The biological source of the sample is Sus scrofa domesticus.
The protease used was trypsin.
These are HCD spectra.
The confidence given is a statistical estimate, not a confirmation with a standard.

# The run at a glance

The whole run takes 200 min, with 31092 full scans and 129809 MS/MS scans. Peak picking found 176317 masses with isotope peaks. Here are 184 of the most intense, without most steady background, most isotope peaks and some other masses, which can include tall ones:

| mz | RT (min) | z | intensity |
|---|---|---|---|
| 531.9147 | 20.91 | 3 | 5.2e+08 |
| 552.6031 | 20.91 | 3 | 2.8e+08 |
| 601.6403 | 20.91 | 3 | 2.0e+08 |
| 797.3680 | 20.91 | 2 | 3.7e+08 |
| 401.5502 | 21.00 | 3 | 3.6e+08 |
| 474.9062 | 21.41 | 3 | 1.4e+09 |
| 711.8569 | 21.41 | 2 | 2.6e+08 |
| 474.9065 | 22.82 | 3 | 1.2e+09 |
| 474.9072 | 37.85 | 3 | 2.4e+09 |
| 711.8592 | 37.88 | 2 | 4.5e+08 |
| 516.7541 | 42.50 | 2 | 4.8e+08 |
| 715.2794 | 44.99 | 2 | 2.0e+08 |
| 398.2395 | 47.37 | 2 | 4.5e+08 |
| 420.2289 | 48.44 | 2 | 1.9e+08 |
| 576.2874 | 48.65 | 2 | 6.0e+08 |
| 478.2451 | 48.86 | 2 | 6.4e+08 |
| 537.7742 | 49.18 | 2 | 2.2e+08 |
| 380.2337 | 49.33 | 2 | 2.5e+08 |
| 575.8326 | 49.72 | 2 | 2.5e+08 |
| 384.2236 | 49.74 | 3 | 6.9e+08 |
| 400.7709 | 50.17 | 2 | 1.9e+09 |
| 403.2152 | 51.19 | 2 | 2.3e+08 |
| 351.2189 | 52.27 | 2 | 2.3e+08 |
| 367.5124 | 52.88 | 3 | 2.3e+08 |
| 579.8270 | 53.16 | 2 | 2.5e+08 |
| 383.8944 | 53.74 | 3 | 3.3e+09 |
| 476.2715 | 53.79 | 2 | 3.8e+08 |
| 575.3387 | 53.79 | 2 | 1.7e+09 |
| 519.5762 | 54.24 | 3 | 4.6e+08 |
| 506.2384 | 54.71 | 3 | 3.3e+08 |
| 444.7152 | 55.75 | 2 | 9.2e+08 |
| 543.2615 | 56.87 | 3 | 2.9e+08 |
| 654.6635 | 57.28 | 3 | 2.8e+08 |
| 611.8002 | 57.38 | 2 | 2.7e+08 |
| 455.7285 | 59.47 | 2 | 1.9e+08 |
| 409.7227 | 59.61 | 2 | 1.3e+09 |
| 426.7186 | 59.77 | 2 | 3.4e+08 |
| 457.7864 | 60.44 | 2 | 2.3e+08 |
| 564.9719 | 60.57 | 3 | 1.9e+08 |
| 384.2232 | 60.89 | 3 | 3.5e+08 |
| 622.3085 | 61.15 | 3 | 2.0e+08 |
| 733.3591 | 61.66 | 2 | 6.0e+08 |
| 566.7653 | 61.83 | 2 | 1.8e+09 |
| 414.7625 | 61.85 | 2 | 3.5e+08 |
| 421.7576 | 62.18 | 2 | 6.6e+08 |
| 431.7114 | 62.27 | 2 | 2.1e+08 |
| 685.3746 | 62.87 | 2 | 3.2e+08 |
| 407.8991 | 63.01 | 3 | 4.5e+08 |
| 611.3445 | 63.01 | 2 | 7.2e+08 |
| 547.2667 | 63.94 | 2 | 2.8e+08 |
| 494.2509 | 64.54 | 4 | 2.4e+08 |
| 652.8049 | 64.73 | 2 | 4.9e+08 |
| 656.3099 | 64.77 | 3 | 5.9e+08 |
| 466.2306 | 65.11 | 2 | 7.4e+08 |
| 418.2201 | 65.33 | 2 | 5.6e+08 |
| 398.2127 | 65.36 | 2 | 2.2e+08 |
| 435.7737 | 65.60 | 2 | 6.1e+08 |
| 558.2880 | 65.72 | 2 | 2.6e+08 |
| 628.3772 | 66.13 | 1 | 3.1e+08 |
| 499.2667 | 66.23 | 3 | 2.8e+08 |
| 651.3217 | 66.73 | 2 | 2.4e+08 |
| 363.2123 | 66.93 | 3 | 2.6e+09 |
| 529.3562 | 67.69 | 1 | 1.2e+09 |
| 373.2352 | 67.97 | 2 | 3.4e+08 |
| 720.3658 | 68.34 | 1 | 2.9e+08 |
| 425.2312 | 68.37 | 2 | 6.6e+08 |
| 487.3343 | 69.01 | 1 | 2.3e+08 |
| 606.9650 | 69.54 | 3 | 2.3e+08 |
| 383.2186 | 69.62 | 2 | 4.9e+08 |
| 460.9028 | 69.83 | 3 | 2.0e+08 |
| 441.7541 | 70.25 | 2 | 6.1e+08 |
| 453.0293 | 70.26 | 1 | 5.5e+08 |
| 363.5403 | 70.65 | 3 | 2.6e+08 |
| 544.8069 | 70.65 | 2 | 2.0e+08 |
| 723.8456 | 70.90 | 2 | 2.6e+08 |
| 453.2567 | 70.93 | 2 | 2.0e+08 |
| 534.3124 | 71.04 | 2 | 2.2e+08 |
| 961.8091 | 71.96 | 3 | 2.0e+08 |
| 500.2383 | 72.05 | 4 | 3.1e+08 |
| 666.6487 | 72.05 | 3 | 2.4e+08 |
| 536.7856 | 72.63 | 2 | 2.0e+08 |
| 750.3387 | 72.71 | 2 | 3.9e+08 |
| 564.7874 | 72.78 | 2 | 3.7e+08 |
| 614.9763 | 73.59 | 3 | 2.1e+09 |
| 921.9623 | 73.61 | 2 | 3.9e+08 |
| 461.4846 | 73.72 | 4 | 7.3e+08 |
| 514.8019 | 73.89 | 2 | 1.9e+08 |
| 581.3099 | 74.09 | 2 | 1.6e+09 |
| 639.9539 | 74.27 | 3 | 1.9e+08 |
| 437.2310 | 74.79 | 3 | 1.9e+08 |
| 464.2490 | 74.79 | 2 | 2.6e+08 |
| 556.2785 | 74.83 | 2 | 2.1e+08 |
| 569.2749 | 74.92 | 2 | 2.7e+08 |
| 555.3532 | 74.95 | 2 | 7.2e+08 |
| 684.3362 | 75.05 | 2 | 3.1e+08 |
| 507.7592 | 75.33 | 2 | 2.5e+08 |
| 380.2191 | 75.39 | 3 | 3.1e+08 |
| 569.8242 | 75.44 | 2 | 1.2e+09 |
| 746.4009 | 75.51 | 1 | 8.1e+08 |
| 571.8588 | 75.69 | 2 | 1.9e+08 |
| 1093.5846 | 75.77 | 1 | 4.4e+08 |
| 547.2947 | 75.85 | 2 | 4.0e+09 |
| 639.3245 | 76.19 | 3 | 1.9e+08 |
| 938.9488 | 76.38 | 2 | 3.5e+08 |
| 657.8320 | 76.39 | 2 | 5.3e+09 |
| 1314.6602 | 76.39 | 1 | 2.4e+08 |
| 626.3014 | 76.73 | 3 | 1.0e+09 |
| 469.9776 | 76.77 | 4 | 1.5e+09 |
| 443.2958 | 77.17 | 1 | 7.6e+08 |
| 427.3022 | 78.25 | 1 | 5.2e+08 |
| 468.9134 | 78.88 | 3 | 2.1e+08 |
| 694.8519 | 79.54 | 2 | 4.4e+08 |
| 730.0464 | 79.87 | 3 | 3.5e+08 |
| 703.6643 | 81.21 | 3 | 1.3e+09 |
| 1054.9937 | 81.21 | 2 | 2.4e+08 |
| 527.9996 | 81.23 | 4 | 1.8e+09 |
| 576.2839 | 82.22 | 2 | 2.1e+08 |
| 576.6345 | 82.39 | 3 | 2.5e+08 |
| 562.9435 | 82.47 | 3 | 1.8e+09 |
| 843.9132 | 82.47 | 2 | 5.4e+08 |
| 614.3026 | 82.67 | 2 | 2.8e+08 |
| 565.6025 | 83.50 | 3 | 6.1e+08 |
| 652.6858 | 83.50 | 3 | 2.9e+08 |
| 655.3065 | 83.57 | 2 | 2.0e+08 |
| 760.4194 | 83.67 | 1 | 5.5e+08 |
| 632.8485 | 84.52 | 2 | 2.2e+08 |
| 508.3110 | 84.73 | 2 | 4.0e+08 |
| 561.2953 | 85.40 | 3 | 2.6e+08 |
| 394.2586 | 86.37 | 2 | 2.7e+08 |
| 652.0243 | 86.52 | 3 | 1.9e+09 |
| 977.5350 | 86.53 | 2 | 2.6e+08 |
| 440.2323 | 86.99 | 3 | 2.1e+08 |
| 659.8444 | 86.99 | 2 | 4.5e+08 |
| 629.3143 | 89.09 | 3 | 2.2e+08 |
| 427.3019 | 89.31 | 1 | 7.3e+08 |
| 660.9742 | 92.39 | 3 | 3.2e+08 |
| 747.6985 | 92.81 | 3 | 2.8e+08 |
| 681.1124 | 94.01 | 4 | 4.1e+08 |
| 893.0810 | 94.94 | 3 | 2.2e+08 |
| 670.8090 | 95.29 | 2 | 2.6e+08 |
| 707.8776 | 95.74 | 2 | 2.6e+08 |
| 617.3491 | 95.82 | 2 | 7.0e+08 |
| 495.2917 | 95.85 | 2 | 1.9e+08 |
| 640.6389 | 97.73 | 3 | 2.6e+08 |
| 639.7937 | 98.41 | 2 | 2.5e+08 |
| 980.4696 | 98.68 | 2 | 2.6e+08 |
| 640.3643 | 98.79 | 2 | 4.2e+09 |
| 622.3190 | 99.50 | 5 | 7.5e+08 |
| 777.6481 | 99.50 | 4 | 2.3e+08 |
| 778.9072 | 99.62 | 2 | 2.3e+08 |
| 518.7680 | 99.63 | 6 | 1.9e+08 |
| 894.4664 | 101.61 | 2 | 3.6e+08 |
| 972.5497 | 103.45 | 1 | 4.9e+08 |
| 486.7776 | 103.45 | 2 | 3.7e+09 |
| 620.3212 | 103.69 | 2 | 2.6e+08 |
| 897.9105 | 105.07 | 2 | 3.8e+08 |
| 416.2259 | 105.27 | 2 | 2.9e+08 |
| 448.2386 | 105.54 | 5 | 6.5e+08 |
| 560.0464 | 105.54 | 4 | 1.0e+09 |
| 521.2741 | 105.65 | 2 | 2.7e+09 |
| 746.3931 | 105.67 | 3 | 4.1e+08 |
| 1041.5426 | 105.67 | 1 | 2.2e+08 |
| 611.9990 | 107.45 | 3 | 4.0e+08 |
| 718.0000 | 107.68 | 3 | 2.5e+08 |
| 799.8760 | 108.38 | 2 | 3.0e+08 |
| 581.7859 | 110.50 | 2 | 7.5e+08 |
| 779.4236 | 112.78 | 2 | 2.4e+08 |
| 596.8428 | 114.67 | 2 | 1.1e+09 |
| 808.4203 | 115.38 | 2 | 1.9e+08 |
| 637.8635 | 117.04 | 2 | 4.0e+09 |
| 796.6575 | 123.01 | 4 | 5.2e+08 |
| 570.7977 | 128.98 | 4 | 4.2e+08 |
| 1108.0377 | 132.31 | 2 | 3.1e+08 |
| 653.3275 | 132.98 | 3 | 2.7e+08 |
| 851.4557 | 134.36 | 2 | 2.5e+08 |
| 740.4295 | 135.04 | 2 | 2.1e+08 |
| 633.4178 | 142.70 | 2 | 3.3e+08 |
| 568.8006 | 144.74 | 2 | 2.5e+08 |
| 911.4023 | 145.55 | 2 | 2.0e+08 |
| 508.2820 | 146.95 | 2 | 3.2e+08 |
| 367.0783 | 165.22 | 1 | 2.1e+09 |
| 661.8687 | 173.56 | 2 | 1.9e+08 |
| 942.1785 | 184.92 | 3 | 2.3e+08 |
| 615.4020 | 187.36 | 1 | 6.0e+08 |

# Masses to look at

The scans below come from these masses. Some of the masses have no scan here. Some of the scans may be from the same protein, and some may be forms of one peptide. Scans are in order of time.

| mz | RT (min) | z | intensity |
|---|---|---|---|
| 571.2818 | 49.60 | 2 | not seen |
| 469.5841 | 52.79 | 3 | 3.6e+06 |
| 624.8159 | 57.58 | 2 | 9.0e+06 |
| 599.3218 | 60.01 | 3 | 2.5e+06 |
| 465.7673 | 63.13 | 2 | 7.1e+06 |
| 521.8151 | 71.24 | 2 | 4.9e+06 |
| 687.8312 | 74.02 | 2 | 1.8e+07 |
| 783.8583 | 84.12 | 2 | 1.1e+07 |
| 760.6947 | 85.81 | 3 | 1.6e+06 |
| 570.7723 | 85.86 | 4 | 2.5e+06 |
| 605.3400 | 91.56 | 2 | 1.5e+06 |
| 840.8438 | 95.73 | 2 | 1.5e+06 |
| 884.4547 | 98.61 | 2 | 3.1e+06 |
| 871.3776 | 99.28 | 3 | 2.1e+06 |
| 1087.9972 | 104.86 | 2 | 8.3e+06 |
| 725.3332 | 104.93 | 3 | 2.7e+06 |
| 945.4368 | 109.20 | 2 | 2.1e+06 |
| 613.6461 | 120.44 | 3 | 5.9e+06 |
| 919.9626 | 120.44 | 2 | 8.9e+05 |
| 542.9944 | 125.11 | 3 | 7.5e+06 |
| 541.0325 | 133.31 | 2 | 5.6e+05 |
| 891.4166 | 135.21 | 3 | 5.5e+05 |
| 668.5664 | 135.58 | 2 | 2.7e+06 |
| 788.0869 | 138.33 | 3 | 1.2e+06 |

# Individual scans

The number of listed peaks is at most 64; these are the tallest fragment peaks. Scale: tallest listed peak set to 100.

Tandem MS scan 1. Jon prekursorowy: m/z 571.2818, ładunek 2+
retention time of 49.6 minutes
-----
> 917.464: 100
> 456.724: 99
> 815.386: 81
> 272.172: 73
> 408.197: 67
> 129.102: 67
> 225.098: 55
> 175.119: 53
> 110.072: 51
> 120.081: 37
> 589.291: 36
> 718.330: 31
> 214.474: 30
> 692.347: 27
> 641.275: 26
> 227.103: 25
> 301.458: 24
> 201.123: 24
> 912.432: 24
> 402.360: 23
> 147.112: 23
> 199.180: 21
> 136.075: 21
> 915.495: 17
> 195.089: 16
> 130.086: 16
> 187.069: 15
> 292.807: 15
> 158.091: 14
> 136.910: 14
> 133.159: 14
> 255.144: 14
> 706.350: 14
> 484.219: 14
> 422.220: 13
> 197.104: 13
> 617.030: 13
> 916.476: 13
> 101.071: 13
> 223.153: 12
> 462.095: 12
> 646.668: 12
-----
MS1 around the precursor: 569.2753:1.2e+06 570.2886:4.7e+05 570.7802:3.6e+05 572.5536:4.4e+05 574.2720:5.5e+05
Candidates, best first:
  LDPPETSEPR with an M+1 precursor 0.99
From: Laminin subunit alpha-4 (A0A4X1V4N3)
Marked peaks:
m/z 158.091: y1-NH3
m/z 175.119: y1
m/z 201.123: a2
m/z 227.103: internal-PE
m/z 255.144: y2-NH3
m/z 272.172: y2
m/z 408.197: y7^2
m/z 456.724: y8^2
m/z 589.291: y5
m/z 641.275: internal-PPETSE
m/z 718.330: y6
m/z 815.386: y7
m/z 912.432: y8

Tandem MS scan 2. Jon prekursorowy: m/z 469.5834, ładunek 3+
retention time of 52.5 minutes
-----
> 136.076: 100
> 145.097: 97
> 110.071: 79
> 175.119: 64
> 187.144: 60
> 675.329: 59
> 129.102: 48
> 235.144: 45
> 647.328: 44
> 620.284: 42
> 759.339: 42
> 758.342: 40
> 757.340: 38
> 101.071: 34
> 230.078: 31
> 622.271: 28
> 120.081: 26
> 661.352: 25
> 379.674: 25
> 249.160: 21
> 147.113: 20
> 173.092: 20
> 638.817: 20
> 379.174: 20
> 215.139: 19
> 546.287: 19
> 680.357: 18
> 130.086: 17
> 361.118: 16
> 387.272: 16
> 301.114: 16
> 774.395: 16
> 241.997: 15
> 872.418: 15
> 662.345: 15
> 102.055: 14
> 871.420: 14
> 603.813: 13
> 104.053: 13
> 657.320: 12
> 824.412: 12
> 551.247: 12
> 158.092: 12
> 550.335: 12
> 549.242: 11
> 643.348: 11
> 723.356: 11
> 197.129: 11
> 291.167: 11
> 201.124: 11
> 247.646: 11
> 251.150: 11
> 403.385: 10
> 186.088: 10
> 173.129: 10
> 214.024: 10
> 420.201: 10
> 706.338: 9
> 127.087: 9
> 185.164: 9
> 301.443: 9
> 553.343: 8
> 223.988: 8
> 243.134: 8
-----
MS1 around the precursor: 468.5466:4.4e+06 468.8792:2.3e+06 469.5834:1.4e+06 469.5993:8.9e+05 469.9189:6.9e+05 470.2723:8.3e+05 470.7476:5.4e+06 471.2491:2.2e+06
Candidates, best first:
  LSERENQYVLR 0.99
From: Laminin subunit alpha-4 (A0A4X1V4N3)
Marked peaks:
m/z 101.071: immonium Q
m/z 102.055: immonium E
m/z 136.076: immonium Y
m/z 158.092: y1-NH3
m/z 173.129: a2
m/z 175.119: y1
m/z 201.124: b2
m/z 387.272: y3
m/z 420.201: b7-H2O^2
m/z 550.335: y4
m/z 603.813: y9^2
m/z 638.817: y10-NH3^2
m/z 647.328: y10^2

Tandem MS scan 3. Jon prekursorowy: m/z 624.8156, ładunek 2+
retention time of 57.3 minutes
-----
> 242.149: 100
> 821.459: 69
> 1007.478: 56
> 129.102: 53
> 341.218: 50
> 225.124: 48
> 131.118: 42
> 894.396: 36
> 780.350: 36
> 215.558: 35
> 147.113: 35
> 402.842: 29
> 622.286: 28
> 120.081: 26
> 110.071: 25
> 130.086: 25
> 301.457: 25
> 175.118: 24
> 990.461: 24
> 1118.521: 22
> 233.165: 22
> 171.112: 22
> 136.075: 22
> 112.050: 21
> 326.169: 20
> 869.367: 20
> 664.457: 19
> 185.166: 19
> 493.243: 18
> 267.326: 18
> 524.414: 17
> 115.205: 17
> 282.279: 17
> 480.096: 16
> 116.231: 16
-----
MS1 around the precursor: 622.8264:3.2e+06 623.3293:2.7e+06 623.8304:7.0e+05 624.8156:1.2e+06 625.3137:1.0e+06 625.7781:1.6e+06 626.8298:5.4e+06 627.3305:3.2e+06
Candidates, best first:
  IQINSAENTMK 0.99
From: Laminin subunit alpha-4 (A0A4X1V4N3)
Marked peaks:
m/z 129.102: y1-H2O
m/z 130.086: y1-NH3
m/z 147.113: y1
m/z 225.124: b2-NH3
m/z 242.149: b2
m/z 493.243: y4
m/z 622.286: y5
m/z 780.350: y7
m/z 894.396: y8
m/z 990.461: y9-NH3
m/z 1007.478: y9
m/z 1118.521: y10-NH3

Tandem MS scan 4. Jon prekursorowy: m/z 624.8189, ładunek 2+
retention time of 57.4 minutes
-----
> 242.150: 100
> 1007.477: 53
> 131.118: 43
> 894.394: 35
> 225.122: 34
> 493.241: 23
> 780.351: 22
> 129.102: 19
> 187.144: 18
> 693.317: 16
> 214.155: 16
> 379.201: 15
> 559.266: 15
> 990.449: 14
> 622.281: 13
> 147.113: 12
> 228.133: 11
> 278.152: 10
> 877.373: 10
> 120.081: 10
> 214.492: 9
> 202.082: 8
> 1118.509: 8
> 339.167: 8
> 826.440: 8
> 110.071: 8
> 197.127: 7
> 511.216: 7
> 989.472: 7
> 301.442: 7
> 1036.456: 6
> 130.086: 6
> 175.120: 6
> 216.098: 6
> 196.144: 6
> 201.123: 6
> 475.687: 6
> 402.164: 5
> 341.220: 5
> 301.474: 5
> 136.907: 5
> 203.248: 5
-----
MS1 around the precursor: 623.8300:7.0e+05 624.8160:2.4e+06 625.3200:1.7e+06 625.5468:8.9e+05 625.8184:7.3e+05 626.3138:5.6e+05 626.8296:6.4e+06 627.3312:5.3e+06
Same precursor as scan 3 and at about the same time. The peaks in common include that scan's b2, y1, y4, y5, y7, y8 and y9.
Candidates, best first:
  IQINSAENTMK 0.99
From: Laminin subunit alpha-4 (A0A4X1V4N3)
Marked peaks:
m/z 129.102: y1-H2O
m/z 130.086: y1-NH3
m/z 147.113: y1
m/z 202.082: internal-NS
m/z 214.155: a2
m/z 216.098: internal-NT
m/z 225.122: b2-NH3
m/z 228.133: internal-IN
m/z 242.150: b2
m/z 278.152: y2
m/z 379.201: y3
m/z 493.241: y4
m/z 559.266: y10-H2O^2
m/z 622.281: y5
m/z 693.317: y6
m/z 780.351: y7
m/z 877.373: y8-NH3
m/z 894.394: y8
m/z 989.472: y9-H2O
m/z 990.449: y9-NH3
m/z 1007.477: y9
m/z 1118.509: y10-NH3

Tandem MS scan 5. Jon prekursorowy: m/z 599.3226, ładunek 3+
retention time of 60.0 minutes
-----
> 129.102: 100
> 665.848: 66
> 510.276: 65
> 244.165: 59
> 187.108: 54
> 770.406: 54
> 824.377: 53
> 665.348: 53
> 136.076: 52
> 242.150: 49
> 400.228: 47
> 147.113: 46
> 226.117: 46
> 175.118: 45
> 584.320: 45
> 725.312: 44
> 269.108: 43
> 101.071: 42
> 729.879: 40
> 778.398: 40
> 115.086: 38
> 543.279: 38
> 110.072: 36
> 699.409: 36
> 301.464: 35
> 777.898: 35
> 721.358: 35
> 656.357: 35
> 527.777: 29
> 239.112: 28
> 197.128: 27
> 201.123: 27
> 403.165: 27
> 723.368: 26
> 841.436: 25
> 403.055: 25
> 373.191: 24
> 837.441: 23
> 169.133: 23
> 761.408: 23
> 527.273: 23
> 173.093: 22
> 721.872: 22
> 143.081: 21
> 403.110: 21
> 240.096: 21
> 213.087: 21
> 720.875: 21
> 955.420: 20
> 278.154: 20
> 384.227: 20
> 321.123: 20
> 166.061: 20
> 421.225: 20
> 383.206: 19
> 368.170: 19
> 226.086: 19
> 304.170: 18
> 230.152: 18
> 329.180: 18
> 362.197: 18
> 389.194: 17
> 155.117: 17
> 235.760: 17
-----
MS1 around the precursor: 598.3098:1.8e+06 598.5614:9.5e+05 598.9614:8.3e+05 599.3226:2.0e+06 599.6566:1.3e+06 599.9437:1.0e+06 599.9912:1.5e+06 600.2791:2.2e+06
Candidates, best first:
  KAEVDLNAQQTPVGTPK 0.99
From: Paralemmin-1 (PALM, Q2MJV8)
Marked peaks:
m/z 101.071: immonium Q
m/z 129.102: y1-H2O
m/z 147.113: y1
m/z 242.150: y5-H2O^2
m/z 244.165: y2
m/z 329.180: b3
m/z 384.227: y4-H2O
m/z 421.225: b8^2
m/z 543.279: b5
m/z 656.357: b6
m/z 699.409: y7
m/z 770.406: b7
m/z 841.436: b8
Probably mixed in: AAVMVYDDANK, 2+, precursor 598.78. Ions: b2 143.081, b4 373.191, y6 725.312, y7 824.377, y8 955.420

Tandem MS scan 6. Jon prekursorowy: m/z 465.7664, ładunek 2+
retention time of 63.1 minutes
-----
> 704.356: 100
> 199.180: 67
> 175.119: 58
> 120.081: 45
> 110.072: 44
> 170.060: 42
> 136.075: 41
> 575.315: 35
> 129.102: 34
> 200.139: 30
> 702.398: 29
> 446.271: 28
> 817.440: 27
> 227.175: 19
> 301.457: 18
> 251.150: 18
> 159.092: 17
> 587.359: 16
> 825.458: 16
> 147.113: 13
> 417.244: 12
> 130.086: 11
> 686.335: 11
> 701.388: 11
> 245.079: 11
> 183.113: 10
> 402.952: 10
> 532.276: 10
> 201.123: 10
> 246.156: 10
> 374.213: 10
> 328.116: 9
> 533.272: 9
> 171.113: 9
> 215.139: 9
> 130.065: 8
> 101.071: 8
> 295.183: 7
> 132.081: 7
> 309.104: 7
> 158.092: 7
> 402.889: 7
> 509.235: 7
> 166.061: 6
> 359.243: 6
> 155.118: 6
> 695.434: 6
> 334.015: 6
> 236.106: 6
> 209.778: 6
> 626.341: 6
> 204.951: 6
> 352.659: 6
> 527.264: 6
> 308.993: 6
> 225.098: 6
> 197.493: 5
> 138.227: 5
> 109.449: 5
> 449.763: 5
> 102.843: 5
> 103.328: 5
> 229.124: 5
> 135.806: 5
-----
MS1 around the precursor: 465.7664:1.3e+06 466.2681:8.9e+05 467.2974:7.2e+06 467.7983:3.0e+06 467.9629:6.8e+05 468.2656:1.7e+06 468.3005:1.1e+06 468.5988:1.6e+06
Candidates, best first:
  LLEESIAR 0.99
From: Paralemmin-1 (PALM, Q2MJV8)
Marked peaks:
m/z 158.092: y1-NH3
m/z 175.119: y1
m/z 199.180: a2
m/z 227.175: b2
m/z 246.156: y2
m/z 359.243: y3
m/z 446.271: y4
m/z 575.315: y5
m/z 704.356: y6
m/z 817.440: y7

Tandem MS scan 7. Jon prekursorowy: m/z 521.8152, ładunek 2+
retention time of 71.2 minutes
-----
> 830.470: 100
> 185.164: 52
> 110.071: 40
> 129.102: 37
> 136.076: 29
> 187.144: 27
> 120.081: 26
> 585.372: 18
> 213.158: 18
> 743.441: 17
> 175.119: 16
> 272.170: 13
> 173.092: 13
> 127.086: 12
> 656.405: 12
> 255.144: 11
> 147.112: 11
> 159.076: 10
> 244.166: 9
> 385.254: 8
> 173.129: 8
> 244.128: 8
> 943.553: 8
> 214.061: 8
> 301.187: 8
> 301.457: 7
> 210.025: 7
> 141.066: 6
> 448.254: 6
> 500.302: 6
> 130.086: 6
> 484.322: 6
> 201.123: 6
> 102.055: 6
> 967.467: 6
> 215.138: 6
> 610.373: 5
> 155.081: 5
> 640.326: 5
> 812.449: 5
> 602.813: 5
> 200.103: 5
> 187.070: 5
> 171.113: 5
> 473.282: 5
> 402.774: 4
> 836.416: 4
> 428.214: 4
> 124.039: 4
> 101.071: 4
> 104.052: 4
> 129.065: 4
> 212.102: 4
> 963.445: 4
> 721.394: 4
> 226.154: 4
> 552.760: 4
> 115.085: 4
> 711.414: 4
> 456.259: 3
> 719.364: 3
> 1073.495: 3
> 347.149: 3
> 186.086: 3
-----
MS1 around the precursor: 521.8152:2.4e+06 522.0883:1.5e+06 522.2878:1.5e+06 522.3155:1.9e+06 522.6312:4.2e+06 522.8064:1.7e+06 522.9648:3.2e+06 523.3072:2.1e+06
Candidates, best first:
  VLSSATVLPR 0.99
From: Paralemmin-1 (PALM, Q2MJV8)
Marked peaks:
m/z 141.066: internal-SA-H2O
m/z 155.081: internal-AT-H2O
m/z 159.076: internal-SA
m/z 173.092: internal-AT
m/z 173.129: internal-LS-CO
m/z 175.119: y1
m/z 185.164: a2
m/z 201.123: internal-LS
m/z 213.158: b2
m/z 255.144: y2-NH3
m/z 272.170: y2
m/z 385.254: y3
m/z 484.322: y4
m/z 585.372: y5
m/z 656.405: y6
m/z 743.441: y7
m/z 812.449: y8-H2O
m/z 830.470: y8
m/z 943.553: y9

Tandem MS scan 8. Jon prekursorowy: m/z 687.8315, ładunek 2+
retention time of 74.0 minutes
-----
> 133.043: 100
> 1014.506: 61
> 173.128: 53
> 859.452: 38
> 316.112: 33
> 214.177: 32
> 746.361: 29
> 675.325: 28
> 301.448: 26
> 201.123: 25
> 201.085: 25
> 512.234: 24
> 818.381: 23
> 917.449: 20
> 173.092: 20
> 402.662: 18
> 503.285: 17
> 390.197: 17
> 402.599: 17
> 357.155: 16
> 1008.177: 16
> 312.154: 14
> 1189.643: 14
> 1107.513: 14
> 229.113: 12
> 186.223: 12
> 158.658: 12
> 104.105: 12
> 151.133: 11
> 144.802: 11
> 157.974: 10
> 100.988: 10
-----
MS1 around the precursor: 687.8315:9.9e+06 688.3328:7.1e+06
Candidates, best first:
  SLC(cam)PVDEAINEK 0.99
From: Resistin (RETN, Q6QR67)
Marked peaks:
m/z 133.043: immonium C(cam)
m/z 173.128: a2
m/z 201.123: b2
m/z 312.154: internal-PVD
m/z 357.155: internal-C(cam)PV
m/z 390.197: y3
m/z 503.285: y4
m/z 512.234: internal-PVDEA
m/z 818.381: y7
m/z 917.449: y8
m/z 1014.506: y9
Probably mixed in: AEDSLLAADEAAAK, 2+, precursor 687.84. Ions: b2 201.085, b3 316.112, y7 675.325, y8 746.361, y9 859.452

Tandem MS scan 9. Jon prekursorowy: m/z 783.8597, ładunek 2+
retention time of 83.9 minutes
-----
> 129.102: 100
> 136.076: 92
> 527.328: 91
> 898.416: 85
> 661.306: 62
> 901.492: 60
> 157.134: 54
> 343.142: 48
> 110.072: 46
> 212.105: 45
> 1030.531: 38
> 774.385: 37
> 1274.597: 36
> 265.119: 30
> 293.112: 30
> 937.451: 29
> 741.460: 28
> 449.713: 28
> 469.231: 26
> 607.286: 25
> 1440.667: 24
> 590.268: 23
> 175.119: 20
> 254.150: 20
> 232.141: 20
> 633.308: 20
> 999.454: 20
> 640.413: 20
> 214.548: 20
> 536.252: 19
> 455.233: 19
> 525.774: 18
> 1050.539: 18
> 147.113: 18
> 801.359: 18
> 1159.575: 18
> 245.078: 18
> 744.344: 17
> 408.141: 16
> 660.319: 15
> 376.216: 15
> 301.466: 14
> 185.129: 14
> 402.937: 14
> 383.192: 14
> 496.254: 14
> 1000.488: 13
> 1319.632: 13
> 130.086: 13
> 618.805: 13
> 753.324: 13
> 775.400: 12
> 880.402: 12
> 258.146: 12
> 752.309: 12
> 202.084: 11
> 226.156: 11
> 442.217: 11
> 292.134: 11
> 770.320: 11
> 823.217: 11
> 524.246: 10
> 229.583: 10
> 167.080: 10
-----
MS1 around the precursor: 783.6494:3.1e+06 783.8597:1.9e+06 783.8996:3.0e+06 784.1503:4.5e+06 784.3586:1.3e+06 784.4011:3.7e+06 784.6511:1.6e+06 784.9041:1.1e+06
Candidates, best first:
  YEDEEC(cam)TLPVVGR 0.99
From: Fibrillin-1 (FBN1, Q9TV36)
Marked peaks:
m/z 136.076: immonium Y
m/z 175.119: y1
m/z 232.141: y2
m/z 265.119: a2
m/z 293.112: b2
m/z 408.141: b3
m/z 527.328: y5
m/z 640.413: y6
m/z 741.460: y7
m/z 901.492: y8
m/z 1030.531: y9
m/z 1159.575: y10
m/z 1274.597: y11

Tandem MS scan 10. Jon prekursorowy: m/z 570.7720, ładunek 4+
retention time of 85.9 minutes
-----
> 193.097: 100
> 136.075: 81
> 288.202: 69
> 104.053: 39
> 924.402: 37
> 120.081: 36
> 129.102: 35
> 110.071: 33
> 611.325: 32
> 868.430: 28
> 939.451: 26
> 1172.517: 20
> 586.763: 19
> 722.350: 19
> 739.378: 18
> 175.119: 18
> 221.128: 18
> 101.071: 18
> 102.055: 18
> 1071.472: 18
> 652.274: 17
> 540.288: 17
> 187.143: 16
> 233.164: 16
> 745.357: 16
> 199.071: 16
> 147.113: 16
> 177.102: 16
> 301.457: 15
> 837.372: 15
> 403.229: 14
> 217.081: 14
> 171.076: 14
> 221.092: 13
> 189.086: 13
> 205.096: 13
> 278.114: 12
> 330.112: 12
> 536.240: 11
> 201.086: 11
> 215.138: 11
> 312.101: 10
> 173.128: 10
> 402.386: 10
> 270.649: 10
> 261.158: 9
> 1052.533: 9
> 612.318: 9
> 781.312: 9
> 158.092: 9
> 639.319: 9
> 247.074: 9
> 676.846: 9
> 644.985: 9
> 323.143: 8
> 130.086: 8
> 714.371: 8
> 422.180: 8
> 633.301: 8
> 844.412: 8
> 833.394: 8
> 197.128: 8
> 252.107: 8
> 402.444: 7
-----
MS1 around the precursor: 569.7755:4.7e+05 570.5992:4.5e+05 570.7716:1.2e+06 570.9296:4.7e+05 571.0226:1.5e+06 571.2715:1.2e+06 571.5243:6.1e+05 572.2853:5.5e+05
Candidates, best first:
  ESMDTINHATQLAEQAHDLR 0.99
From: Laminin subunit alpha-4 (A0A4X1V4N3)
Marked peaks:
m/z 101.071: immonium Q
m/z 102.055: a1
m/z 104.053: immonium M
m/z 110.071: immonium H
m/z 158.092: y1-NH3
m/z 175.119: y1
m/z 189.086: a2
m/z 199.071: b2-H2O
m/z 217.081: b2
m/z 270.649: y4^2
m/z 288.202: y2
m/z 323.143: internal-NHA
m/z 330.112: b3-H2O
m/z 403.229: y3
m/z 540.288: y4
m/z 611.325: y5
m/z 644.985: y17^3
m/z 676.846: y12^2
m/z 722.350: y6-NH3
m/z 739.378: y6
m/z 868.430: y7
m/z 939.451: y8
m/z 1052.533: y9

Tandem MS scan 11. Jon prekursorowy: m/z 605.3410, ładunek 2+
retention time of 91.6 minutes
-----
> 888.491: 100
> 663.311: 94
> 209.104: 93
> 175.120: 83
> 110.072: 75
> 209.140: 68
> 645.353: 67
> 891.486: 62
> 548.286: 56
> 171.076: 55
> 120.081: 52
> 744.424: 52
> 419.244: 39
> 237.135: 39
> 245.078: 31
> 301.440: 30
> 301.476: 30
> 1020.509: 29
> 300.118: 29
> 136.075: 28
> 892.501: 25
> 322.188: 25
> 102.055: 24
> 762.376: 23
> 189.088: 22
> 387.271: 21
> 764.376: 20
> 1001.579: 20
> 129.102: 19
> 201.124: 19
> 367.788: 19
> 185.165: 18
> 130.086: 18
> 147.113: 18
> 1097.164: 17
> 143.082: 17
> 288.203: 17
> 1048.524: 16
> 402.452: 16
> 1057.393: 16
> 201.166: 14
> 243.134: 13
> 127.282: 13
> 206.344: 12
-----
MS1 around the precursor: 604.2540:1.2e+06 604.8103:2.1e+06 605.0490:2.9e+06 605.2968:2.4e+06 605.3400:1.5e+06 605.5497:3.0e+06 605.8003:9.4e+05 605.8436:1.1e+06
Candidates, best first:
  AHLPLEINFR 0.98
From: Laminin subunit alpha-4 (A0A4X1V4N3)
Marked peaks:
m/z 102.055: immonium E
m/z 110.072: immonium H
m/z 120.081: immonium F
m/z 175.120: y1
m/z 209.104: b2
m/z 322.188: b3
m/z 419.244: b4
m/z 888.491: b8
m/z 1001.579: y8

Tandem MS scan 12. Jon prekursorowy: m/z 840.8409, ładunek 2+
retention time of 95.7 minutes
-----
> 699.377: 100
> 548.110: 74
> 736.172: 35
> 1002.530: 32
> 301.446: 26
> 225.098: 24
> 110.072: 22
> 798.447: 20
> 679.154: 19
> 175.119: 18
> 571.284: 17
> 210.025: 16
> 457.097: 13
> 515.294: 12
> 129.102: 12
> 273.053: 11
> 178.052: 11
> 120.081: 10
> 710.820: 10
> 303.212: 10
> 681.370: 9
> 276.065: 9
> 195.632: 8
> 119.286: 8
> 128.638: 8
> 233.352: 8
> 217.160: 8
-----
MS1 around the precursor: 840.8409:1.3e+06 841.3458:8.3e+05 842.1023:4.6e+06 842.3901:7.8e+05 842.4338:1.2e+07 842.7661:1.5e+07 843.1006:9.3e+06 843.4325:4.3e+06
Candidates, best first:
  C(pyrocam)EC(cam)DMGFVPSPDRK 0.75
From: a variant or close relative of Fibrillin-1 (FBN1, Q9TV36), if the peptide is right
Marked peaks:
m/z 120.081: immonium F
m/z 129.102: y1-H2O
m/z 273.053: b2
m/z 276.065: internal-C(cam)D
m/z 303.212: y2
m/z 515.294: y4
m/z 548.110: b4
m/z 679.154: b5
m/z 681.370: y6-H2O
m/z 699.377: y6
m/z 736.172: b6
m/z 798.447: y7
m/z 1002.530: y9

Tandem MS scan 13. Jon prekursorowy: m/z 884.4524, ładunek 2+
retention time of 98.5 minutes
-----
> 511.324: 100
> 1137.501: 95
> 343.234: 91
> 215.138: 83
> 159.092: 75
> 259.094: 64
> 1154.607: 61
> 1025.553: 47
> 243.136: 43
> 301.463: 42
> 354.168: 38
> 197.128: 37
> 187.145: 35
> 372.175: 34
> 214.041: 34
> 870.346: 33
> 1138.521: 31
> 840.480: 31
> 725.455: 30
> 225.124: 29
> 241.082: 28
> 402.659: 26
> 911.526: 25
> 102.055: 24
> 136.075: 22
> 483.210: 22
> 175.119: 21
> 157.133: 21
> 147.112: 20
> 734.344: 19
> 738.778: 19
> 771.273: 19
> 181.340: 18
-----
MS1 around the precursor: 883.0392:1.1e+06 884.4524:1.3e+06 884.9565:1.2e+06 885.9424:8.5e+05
Candidates, best first:
  EIEELENADTLPAPVK 0.99
From: Paralemmin-1 (PALM, Q2MJV8)
Marked peaks:
m/z 102.055: a1
m/z 147.112: y1
m/z 197.128: internal-PV
m/z 215.138: a2
m/z 225.124: b2-H2O
m/z 241.082: internal-EE-H2O
m/z 243.136: b2
m/z 259.094: internal-EE
m/z 343.234: y3
m/z 354.168: b3-H2O
m/z 372.175: b3
m/z 483.210: b4-H2O
m/z 511.324: y5
m/z 725.455: y7
m/z 840.480: y8
m/z 911.526: y9
m/z 1025.553: y10
m/z 1154.607: y11

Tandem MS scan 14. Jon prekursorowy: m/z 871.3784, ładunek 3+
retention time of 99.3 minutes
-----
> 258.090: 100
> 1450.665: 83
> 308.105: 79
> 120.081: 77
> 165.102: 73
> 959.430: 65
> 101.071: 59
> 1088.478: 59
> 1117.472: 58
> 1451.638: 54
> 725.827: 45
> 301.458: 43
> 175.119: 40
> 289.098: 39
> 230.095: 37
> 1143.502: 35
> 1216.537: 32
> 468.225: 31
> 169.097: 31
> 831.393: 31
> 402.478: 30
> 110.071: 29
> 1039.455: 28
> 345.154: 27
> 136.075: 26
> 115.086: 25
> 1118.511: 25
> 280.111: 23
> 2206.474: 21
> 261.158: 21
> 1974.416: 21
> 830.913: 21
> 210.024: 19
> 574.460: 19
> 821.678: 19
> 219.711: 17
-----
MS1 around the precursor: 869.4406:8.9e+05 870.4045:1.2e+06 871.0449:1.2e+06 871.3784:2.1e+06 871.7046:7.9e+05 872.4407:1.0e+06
Candidates, best first:
  FC(cam)QPC(cam)PC(cam)PLPHVANFAESC(cam)YR with an M+2 precursor 0.90
From: Laminin subunit alpha-4 (A0A4X1V4N3)
Marked peaks:
m/z 101.071: immonium Q
m/z 110.071: immonium H
m/z 120.081: immonium F
m/z 136.075: immonium Y
m/z 175.119: y1
m/z 230.095: internal-PC(cam)-CO
m/z 258.090: internal-PC(cam)
m/z 280.111: a2
m/z 289.098: internal-C(cam)Q
m/z 308.105: b2
m/z 468.225: internal-PC(cam)PL
m/z 725.827: y12^2
m/z 959.430: y16^2
m/z 1039.455: y17^2
m/z 1117.472: y9
m/z 1143.502: y19-NH3^2
m/z 1216.537: y10
m/z 1450.665: y12

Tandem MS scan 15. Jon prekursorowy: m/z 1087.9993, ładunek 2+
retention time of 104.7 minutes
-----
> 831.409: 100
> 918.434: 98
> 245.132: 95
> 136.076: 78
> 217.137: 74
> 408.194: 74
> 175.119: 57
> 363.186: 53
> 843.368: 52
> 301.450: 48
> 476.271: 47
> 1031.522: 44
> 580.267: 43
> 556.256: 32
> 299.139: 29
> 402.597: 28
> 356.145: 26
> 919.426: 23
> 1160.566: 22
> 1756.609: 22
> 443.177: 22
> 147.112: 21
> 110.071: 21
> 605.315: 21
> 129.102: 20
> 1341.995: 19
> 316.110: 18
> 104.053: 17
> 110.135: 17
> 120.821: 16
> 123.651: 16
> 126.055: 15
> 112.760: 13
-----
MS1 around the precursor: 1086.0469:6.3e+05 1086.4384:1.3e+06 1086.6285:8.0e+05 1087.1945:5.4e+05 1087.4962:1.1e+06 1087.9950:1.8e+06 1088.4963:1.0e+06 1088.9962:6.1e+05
Candidates, best first:
  MLYYGEEQELSPEEISEK with an M+1 precursor 0.99
From: Laminin subunit alpha-4 (A0A4X1V4N3)
Marked peaks:
m/z 104.053: immonium M
m/z 129.102: y1-H2O
m/z 136.076: immonium Y
m/z 147.112: y1
m/z 217.137: a2
m/z 245.132: b2
m/z 356.145: internal-PEE
m/z 363.186: y3
m/z 408.194: b3
m/z 443.177: internal-SPEE
m/z 476.271: y4
m/z 556.256: internal-PEEIS
m/z 605.315: y5
m/z 831.409: y7
m/z 918.434: y8
m/z 1031.522: y9
m/z 1160.566: y10

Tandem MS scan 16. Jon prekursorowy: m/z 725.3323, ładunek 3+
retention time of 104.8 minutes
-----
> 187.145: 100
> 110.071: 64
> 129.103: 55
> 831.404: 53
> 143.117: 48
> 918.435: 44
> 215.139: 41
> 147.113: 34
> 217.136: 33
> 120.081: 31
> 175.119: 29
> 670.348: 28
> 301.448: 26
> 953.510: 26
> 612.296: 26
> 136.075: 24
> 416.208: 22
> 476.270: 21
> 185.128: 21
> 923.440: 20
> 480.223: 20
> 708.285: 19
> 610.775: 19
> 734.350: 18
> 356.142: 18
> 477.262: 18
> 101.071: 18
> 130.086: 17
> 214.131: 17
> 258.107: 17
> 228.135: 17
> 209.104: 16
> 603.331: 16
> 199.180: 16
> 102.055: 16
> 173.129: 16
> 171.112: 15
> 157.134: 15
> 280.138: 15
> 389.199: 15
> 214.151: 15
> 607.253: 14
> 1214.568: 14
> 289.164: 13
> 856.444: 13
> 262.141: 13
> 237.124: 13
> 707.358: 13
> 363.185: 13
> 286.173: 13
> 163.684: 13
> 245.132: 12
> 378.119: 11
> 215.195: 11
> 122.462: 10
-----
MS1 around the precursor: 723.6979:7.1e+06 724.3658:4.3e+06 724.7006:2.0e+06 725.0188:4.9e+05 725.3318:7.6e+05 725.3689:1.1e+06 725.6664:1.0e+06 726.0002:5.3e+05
Candidates, best first:
  MLYYGEEQELSPEEISEK 0.90
From: Laminin subunit alpha-4 (A0A4X1V4N3)
Marked peaks:
m/z 101.071: immonium Q
m/z 102.055: immonium E
m/z 129.103: y1-H2O
m/z 130.086: y1-NH3
m/z 136.075: immonium Y
m/z 147.113: y1
m/z 217.136: a2
m/z 245.132: b2
m/z 356.142: internal-PEE
m/z 363.185: y3
m/z 416.208: y7^2
m/z 476.270: y4
m/z 734.350: y6
m/z 831.404: y7
m/z 918.435: y8

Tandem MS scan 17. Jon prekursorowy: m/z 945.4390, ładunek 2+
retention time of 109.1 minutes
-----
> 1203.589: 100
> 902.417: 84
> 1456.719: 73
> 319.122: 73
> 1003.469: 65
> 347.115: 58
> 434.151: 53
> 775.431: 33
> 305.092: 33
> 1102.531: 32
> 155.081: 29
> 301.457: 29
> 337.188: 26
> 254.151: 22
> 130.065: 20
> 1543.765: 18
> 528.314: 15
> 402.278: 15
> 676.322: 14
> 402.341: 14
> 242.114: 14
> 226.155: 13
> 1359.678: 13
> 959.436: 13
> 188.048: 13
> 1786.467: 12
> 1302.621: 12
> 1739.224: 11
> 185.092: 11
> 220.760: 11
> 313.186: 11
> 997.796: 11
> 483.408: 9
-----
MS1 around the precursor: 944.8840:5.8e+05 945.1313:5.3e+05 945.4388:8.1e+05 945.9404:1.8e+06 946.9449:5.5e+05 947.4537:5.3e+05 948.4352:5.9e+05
Candidates, best first:
  C(cam)WSPGVTVTPEMC(cam)PIR 0.99
From: Fibrillin-1 (FBN1, Q9TV36)
Marked peaks:
m/z 155.081: internal-PG
m/z 185.092: internal-SP
m/z 242.114: internal-SPG
m/z 254.151: internal-PGV
m/z 319.122: a2
m/z 347.115: b2
m/z 434.151: b3
m/z 676.322: y5
m/z 902.417: y7
m/z 1003.469: y8
m/z 1102.531: y9
m/z 1203.589: y10
m/z 1359.678: y12
m/z 1456.719: y13
m/z 1543.765: y14

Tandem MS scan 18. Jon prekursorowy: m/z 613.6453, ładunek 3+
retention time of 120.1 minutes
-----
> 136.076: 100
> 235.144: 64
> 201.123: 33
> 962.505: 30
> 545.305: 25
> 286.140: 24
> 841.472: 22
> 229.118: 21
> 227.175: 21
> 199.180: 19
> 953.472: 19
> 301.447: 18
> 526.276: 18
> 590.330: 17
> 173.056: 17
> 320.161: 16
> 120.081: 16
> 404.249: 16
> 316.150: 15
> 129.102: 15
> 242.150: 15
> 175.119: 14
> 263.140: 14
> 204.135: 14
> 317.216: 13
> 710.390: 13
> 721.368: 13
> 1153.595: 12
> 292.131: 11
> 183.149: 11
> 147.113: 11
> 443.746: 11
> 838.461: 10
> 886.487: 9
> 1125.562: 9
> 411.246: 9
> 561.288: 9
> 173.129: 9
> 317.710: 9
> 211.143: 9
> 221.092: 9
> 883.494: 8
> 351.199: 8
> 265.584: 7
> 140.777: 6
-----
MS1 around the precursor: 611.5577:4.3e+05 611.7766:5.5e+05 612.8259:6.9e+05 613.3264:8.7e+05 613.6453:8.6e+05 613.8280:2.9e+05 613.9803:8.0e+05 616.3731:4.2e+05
Candidates, best first:
  LSDLQESLDQALDHVR 0.99
From: Laminin subunit alpha-4 (A0A4X1V4N3)
Marked peaks:
m/z 173.129: a2
m/z 175.119: y1
m/z 201.123: b2
m/z 316.150: b3
m/z 411.246: y3
m/z 526.276: y4
m/z 710.390: y6
m/z 838.461: y7
m/z 953.472: y8
m/z 1153.595: y10

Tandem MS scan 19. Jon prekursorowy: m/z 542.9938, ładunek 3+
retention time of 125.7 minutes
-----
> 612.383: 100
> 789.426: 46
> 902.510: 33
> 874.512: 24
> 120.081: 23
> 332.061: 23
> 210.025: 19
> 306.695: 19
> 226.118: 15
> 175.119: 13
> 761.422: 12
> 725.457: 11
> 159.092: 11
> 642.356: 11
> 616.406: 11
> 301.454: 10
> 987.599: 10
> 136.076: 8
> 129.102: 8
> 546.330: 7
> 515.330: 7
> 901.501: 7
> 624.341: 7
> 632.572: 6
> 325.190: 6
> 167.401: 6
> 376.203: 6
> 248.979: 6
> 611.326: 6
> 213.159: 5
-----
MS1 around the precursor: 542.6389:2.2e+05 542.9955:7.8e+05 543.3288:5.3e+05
Candidates, best first:
  IRDVASFLIPQVIR 0.90
From: Resistin (RETN, Q6QR67)
Marked peaks:
m/z 120.081: immonium F
m/z 175.119: y1
m/z 213.159: internal-VI
m/z 226.118: internal-PQ
m/z 306.695: y5^2
m/z 325.190: internal-PQV
m/z 515.330: y4
m/z 612.383: y5
m/z 624.341: b6-H2O
m/z 642.356: b6
m/z 789.426: b7
m/z 874.512: a8
m/z 902.510: b8

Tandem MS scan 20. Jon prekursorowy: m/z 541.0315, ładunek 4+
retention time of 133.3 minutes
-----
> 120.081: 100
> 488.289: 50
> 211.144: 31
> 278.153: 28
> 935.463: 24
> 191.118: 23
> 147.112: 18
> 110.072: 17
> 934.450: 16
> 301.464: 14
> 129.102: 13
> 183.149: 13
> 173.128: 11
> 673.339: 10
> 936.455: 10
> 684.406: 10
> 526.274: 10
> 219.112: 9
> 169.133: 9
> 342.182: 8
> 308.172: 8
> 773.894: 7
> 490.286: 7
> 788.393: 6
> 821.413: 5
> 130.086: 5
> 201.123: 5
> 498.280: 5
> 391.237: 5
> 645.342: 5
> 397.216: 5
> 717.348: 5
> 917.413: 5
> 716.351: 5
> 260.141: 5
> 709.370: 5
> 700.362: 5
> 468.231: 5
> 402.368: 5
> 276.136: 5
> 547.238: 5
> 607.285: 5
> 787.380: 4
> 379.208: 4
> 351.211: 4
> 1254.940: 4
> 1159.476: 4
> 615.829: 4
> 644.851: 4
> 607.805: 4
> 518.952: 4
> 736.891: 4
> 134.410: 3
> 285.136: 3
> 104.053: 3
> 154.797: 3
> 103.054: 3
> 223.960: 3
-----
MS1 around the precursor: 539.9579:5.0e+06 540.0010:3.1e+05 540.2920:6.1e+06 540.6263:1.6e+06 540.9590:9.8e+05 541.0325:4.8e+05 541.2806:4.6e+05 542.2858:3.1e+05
Candidates, best first:
  SLLSDVEELAERETQASRK 0.90
From: Laminin subunit alpha-4 (A0A4X1V4N3)
Marked peaks:
m/z 129.102: y1-H2O
m/z 130.086: y1-NH3
m/z 147.112: y1
m/z 173.128: a2
m/z 201.123: b2
m/z 644.851: y11^2
m/z 700.362: y12-H2O^2
m/z 709.370: y12^2
m/z 773.894: y13^2
Probably mixed in: FAGLHFFNPVPLMK, 3+, precursor 539.96. Ions: b2 219.112, y2 278.153, y3 391.237, y4 488.289, b5 526.274, b6 673.339, y6 684.406, b8 934.450

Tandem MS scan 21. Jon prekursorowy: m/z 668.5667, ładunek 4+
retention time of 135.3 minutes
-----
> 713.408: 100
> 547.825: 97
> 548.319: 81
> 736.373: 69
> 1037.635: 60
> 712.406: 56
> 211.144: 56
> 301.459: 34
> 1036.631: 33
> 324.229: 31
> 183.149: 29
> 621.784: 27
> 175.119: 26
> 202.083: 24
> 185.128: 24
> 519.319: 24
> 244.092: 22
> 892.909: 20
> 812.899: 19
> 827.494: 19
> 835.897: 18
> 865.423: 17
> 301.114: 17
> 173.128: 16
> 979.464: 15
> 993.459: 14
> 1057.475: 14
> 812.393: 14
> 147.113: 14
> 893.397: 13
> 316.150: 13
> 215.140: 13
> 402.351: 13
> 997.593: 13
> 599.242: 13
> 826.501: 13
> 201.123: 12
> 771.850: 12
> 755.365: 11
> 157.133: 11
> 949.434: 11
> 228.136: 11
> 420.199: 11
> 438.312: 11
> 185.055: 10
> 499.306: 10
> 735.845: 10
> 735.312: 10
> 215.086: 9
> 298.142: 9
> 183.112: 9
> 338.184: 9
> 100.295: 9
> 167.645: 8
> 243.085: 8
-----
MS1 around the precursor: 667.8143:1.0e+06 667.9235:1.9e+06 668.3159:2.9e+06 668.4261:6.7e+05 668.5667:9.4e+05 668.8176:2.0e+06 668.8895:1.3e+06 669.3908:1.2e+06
Candidates, best first:
  LSDLQESLDQALDHVRDAEDMNR with an M+1 precursor 0.90
From: Laminin subunit alpha-4 (A0A4X1V4N3)
Marked peaks:
m/z 173.128: a2
m/z 175.119: y1
m/z 183.112: b2-H2O
m/z 201.123: b2
m/z 298.142: b3-H2O
m/z 316.150: b3
m/z 420.199: y3
m/z 621.784: y10^2
m/z 735.312: y6
m/z 735.845: y12^2
m/z 755.365: b7-H2O
m/z 892.909: y15^2
m/z 949.434: y16^2
m/z 1057.475: y18^2

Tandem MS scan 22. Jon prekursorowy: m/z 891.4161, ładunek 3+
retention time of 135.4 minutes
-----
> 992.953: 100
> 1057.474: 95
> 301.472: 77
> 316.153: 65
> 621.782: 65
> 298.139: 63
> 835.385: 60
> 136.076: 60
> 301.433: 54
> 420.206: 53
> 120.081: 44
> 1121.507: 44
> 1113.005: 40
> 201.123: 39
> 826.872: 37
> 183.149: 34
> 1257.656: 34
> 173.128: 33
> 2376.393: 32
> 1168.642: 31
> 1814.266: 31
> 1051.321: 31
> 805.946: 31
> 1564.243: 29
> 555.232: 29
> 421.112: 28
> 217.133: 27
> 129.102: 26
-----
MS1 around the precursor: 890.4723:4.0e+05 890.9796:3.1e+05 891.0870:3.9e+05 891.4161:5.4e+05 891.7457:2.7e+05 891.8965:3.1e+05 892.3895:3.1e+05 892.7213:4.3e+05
Candidates, best first:
  LSDLQESLDQALDHVRDAEDMNR with an M+2 precursor 0.90
From: Laminin subunit alpha-4 (A0A4X1V4N3)
Marked peaks:
m/z 173.128: a2
m/z 201.123: b2
m/z 298.139: b3-H2O
m/z 316.153: b3
m/z 420.206: y3
m/z 621.782: y10^2
m/z 826.872: y14-NH3^2
m/z 835.385: y14^2
m/z 992.953: y17^2
m/z 1057.474: y18^2
m/z 1113.005: y19-NH3^2
m/z 1121.507: y19^2

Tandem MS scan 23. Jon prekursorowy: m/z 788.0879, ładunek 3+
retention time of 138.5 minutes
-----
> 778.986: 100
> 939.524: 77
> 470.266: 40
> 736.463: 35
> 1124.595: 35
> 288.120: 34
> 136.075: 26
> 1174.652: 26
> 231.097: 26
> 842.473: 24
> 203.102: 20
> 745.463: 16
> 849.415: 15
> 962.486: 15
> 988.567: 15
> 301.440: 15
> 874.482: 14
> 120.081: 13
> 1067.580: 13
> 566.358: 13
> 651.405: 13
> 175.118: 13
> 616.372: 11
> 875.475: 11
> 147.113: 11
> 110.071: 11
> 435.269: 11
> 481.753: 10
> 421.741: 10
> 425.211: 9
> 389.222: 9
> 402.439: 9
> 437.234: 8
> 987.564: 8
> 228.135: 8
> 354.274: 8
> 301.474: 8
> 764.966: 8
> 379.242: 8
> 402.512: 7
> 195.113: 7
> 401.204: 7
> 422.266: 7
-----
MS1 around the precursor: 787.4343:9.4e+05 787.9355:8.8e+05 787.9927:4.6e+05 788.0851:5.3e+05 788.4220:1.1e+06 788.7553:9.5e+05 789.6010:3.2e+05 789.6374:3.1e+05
Candidates, best first:
  M(ox)KIPFTDIYIGGAPPEILQSR 0.90
From: Laminin subunit alpha-4 (A0A4X1V4N3)
Marked peaks:
m/z 120.081: immonium F
m/z 136.075: immonium Y
m/z 175.118: y1
m/z 195.113: b3^2
m/z 228.135: internal-IGG
m/z 389.222: b3
m/z 421.741: y7^2
m/z 425.211: b7^2
m/z 470.266: y8^2
m/z 481.753: b8^2
m/z 616.372: y5
m/z 842.473: y7
m/z 849.415: b7
m/z 939.524: y8
m/z 962.486: b8
m/z 1067.580: y10
m/z 1124.595: y11
m/z 1174.652: b10-CH4SO

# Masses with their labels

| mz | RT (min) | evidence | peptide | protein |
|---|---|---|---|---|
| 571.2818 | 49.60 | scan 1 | LDPPETSEPR with an M+1 precursor | Laminin subunit alpha-4 (A0A4X1V4N3) |
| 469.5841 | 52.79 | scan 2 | LSERENQYVLR | Laminin subunit alpha-4 (A0A4X1V4N3) |
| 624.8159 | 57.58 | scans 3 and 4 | IQINSAENTMK | Laminin subunit alpha-4 (A0A4X1V4N3) |
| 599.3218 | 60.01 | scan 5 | KAEVDLNAQQTPVGTPK | PALM |
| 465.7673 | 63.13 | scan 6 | LLEESIAR | PALM |
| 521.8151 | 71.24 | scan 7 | VLSSATVLPR | PALM |
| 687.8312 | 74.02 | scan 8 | SLC(cam)PVDEAINEK | RETN |
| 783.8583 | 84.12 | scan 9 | YEDEEC(cam)TLPVVGR | FBN1 |
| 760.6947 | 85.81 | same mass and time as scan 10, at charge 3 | ESMDTINHATQLAEQAHDLR | Laminin subunit alpha-4 (A0A4X1V4N3) |
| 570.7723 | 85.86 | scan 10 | ESMDTINHATQLAEQAHDLR | Laminin subunit alpha-4 (A0A4X1V4N3) |
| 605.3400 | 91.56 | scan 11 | AHLPLEINFR | Laminin subunit alpha-4 (A0A4X1V4N3) |
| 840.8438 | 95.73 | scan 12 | C(pyrocam)EC(cam)DMGFVPSPDRK (uncertain) | a variant or close relative of FBN1, if the peptide is right |
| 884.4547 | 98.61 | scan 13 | EIEELENADTLPAPVK | PALM |
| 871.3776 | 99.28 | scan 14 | FC(cam)QPC(cam)PC(cam)PLPHVANFAESC(cam)YR with an M+2 precursor | Laminin subunit alpha-4 (A0A4X1V4N3) |
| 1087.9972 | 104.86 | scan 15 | MLYYGEEQELSPEEISEK with an M+1 precursor | Laminin subunit alpha-4 (A0A4X1V4N3) |
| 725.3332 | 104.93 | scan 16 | MLYYGEEQELSPEEISEK | Laminin subunit alpha-4 (A0A4X1V4N3) |
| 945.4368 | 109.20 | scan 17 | C(cam)WSPGVTVTPEMC(cam)PIR | FBN1 |
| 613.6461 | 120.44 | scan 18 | LSDLQESLDQALDHVR | Laminin subunit alpha-4 (A0A4X1V4N3) |
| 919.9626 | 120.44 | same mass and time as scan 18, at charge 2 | LSDLQESLDQALDHVR | Laminin subunit alpha-4 (A0A4X1V4N3) |
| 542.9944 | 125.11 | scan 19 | IRDVASFLIPQVIR | RETN |
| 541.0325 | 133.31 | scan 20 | SLLSDVEELAERETQASRK | Laminin subunit alpha-4 (A0A4X1V4N3) |
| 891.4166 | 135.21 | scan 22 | LSDLQESLDQALDHVRDAEDMNR with an M+2 precursor | Laminin subunit alpha-4 (A0A4X1V4N3) |
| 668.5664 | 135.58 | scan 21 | LSDLQESLDQALDHVRDAEDMNR with an M+1 precursor | Laminin subunit alpha-4 (A0A4X1V4N3) |
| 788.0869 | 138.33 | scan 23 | M(ox)KIPFTDIYIGGAPPEILQSR | Laminin subunit alpha-4 (A0A4X1V4N3) |

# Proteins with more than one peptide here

- Scans 1, 2, 3, 4, 10, 11, 14, 15, 16, 18, 20, 21, 22 and 23: 11 peptides of Laminin subunit alpha-4 (A0A4X1V4N3). These scans cover residues 45-54, 128-148, 325-335, 337-366, 373-392, 402-419, 485-507, 1167-1187 and 1191-1200 of its 1824 residues.
- Scans 5, 6, 7 and 13: 4 peptides of Paralemmin-1 (PALM, Q2MJV8). These scans cover residues 83-90, 94-109, 132-148 and 188-197 of its 387 residues.
- Scans 8 and 19: 2 peptides of Resistin (RETN, Q6QR67). These scans cover residues 20-45 of its 109 residues.
- Scans 9 and 17: 2 peptides of Fibrillin-1 (FBN1, Q9TV36). These scans cover residues 365-380 and 962-974 of its 2871 residues. Scan 12 may belong here too.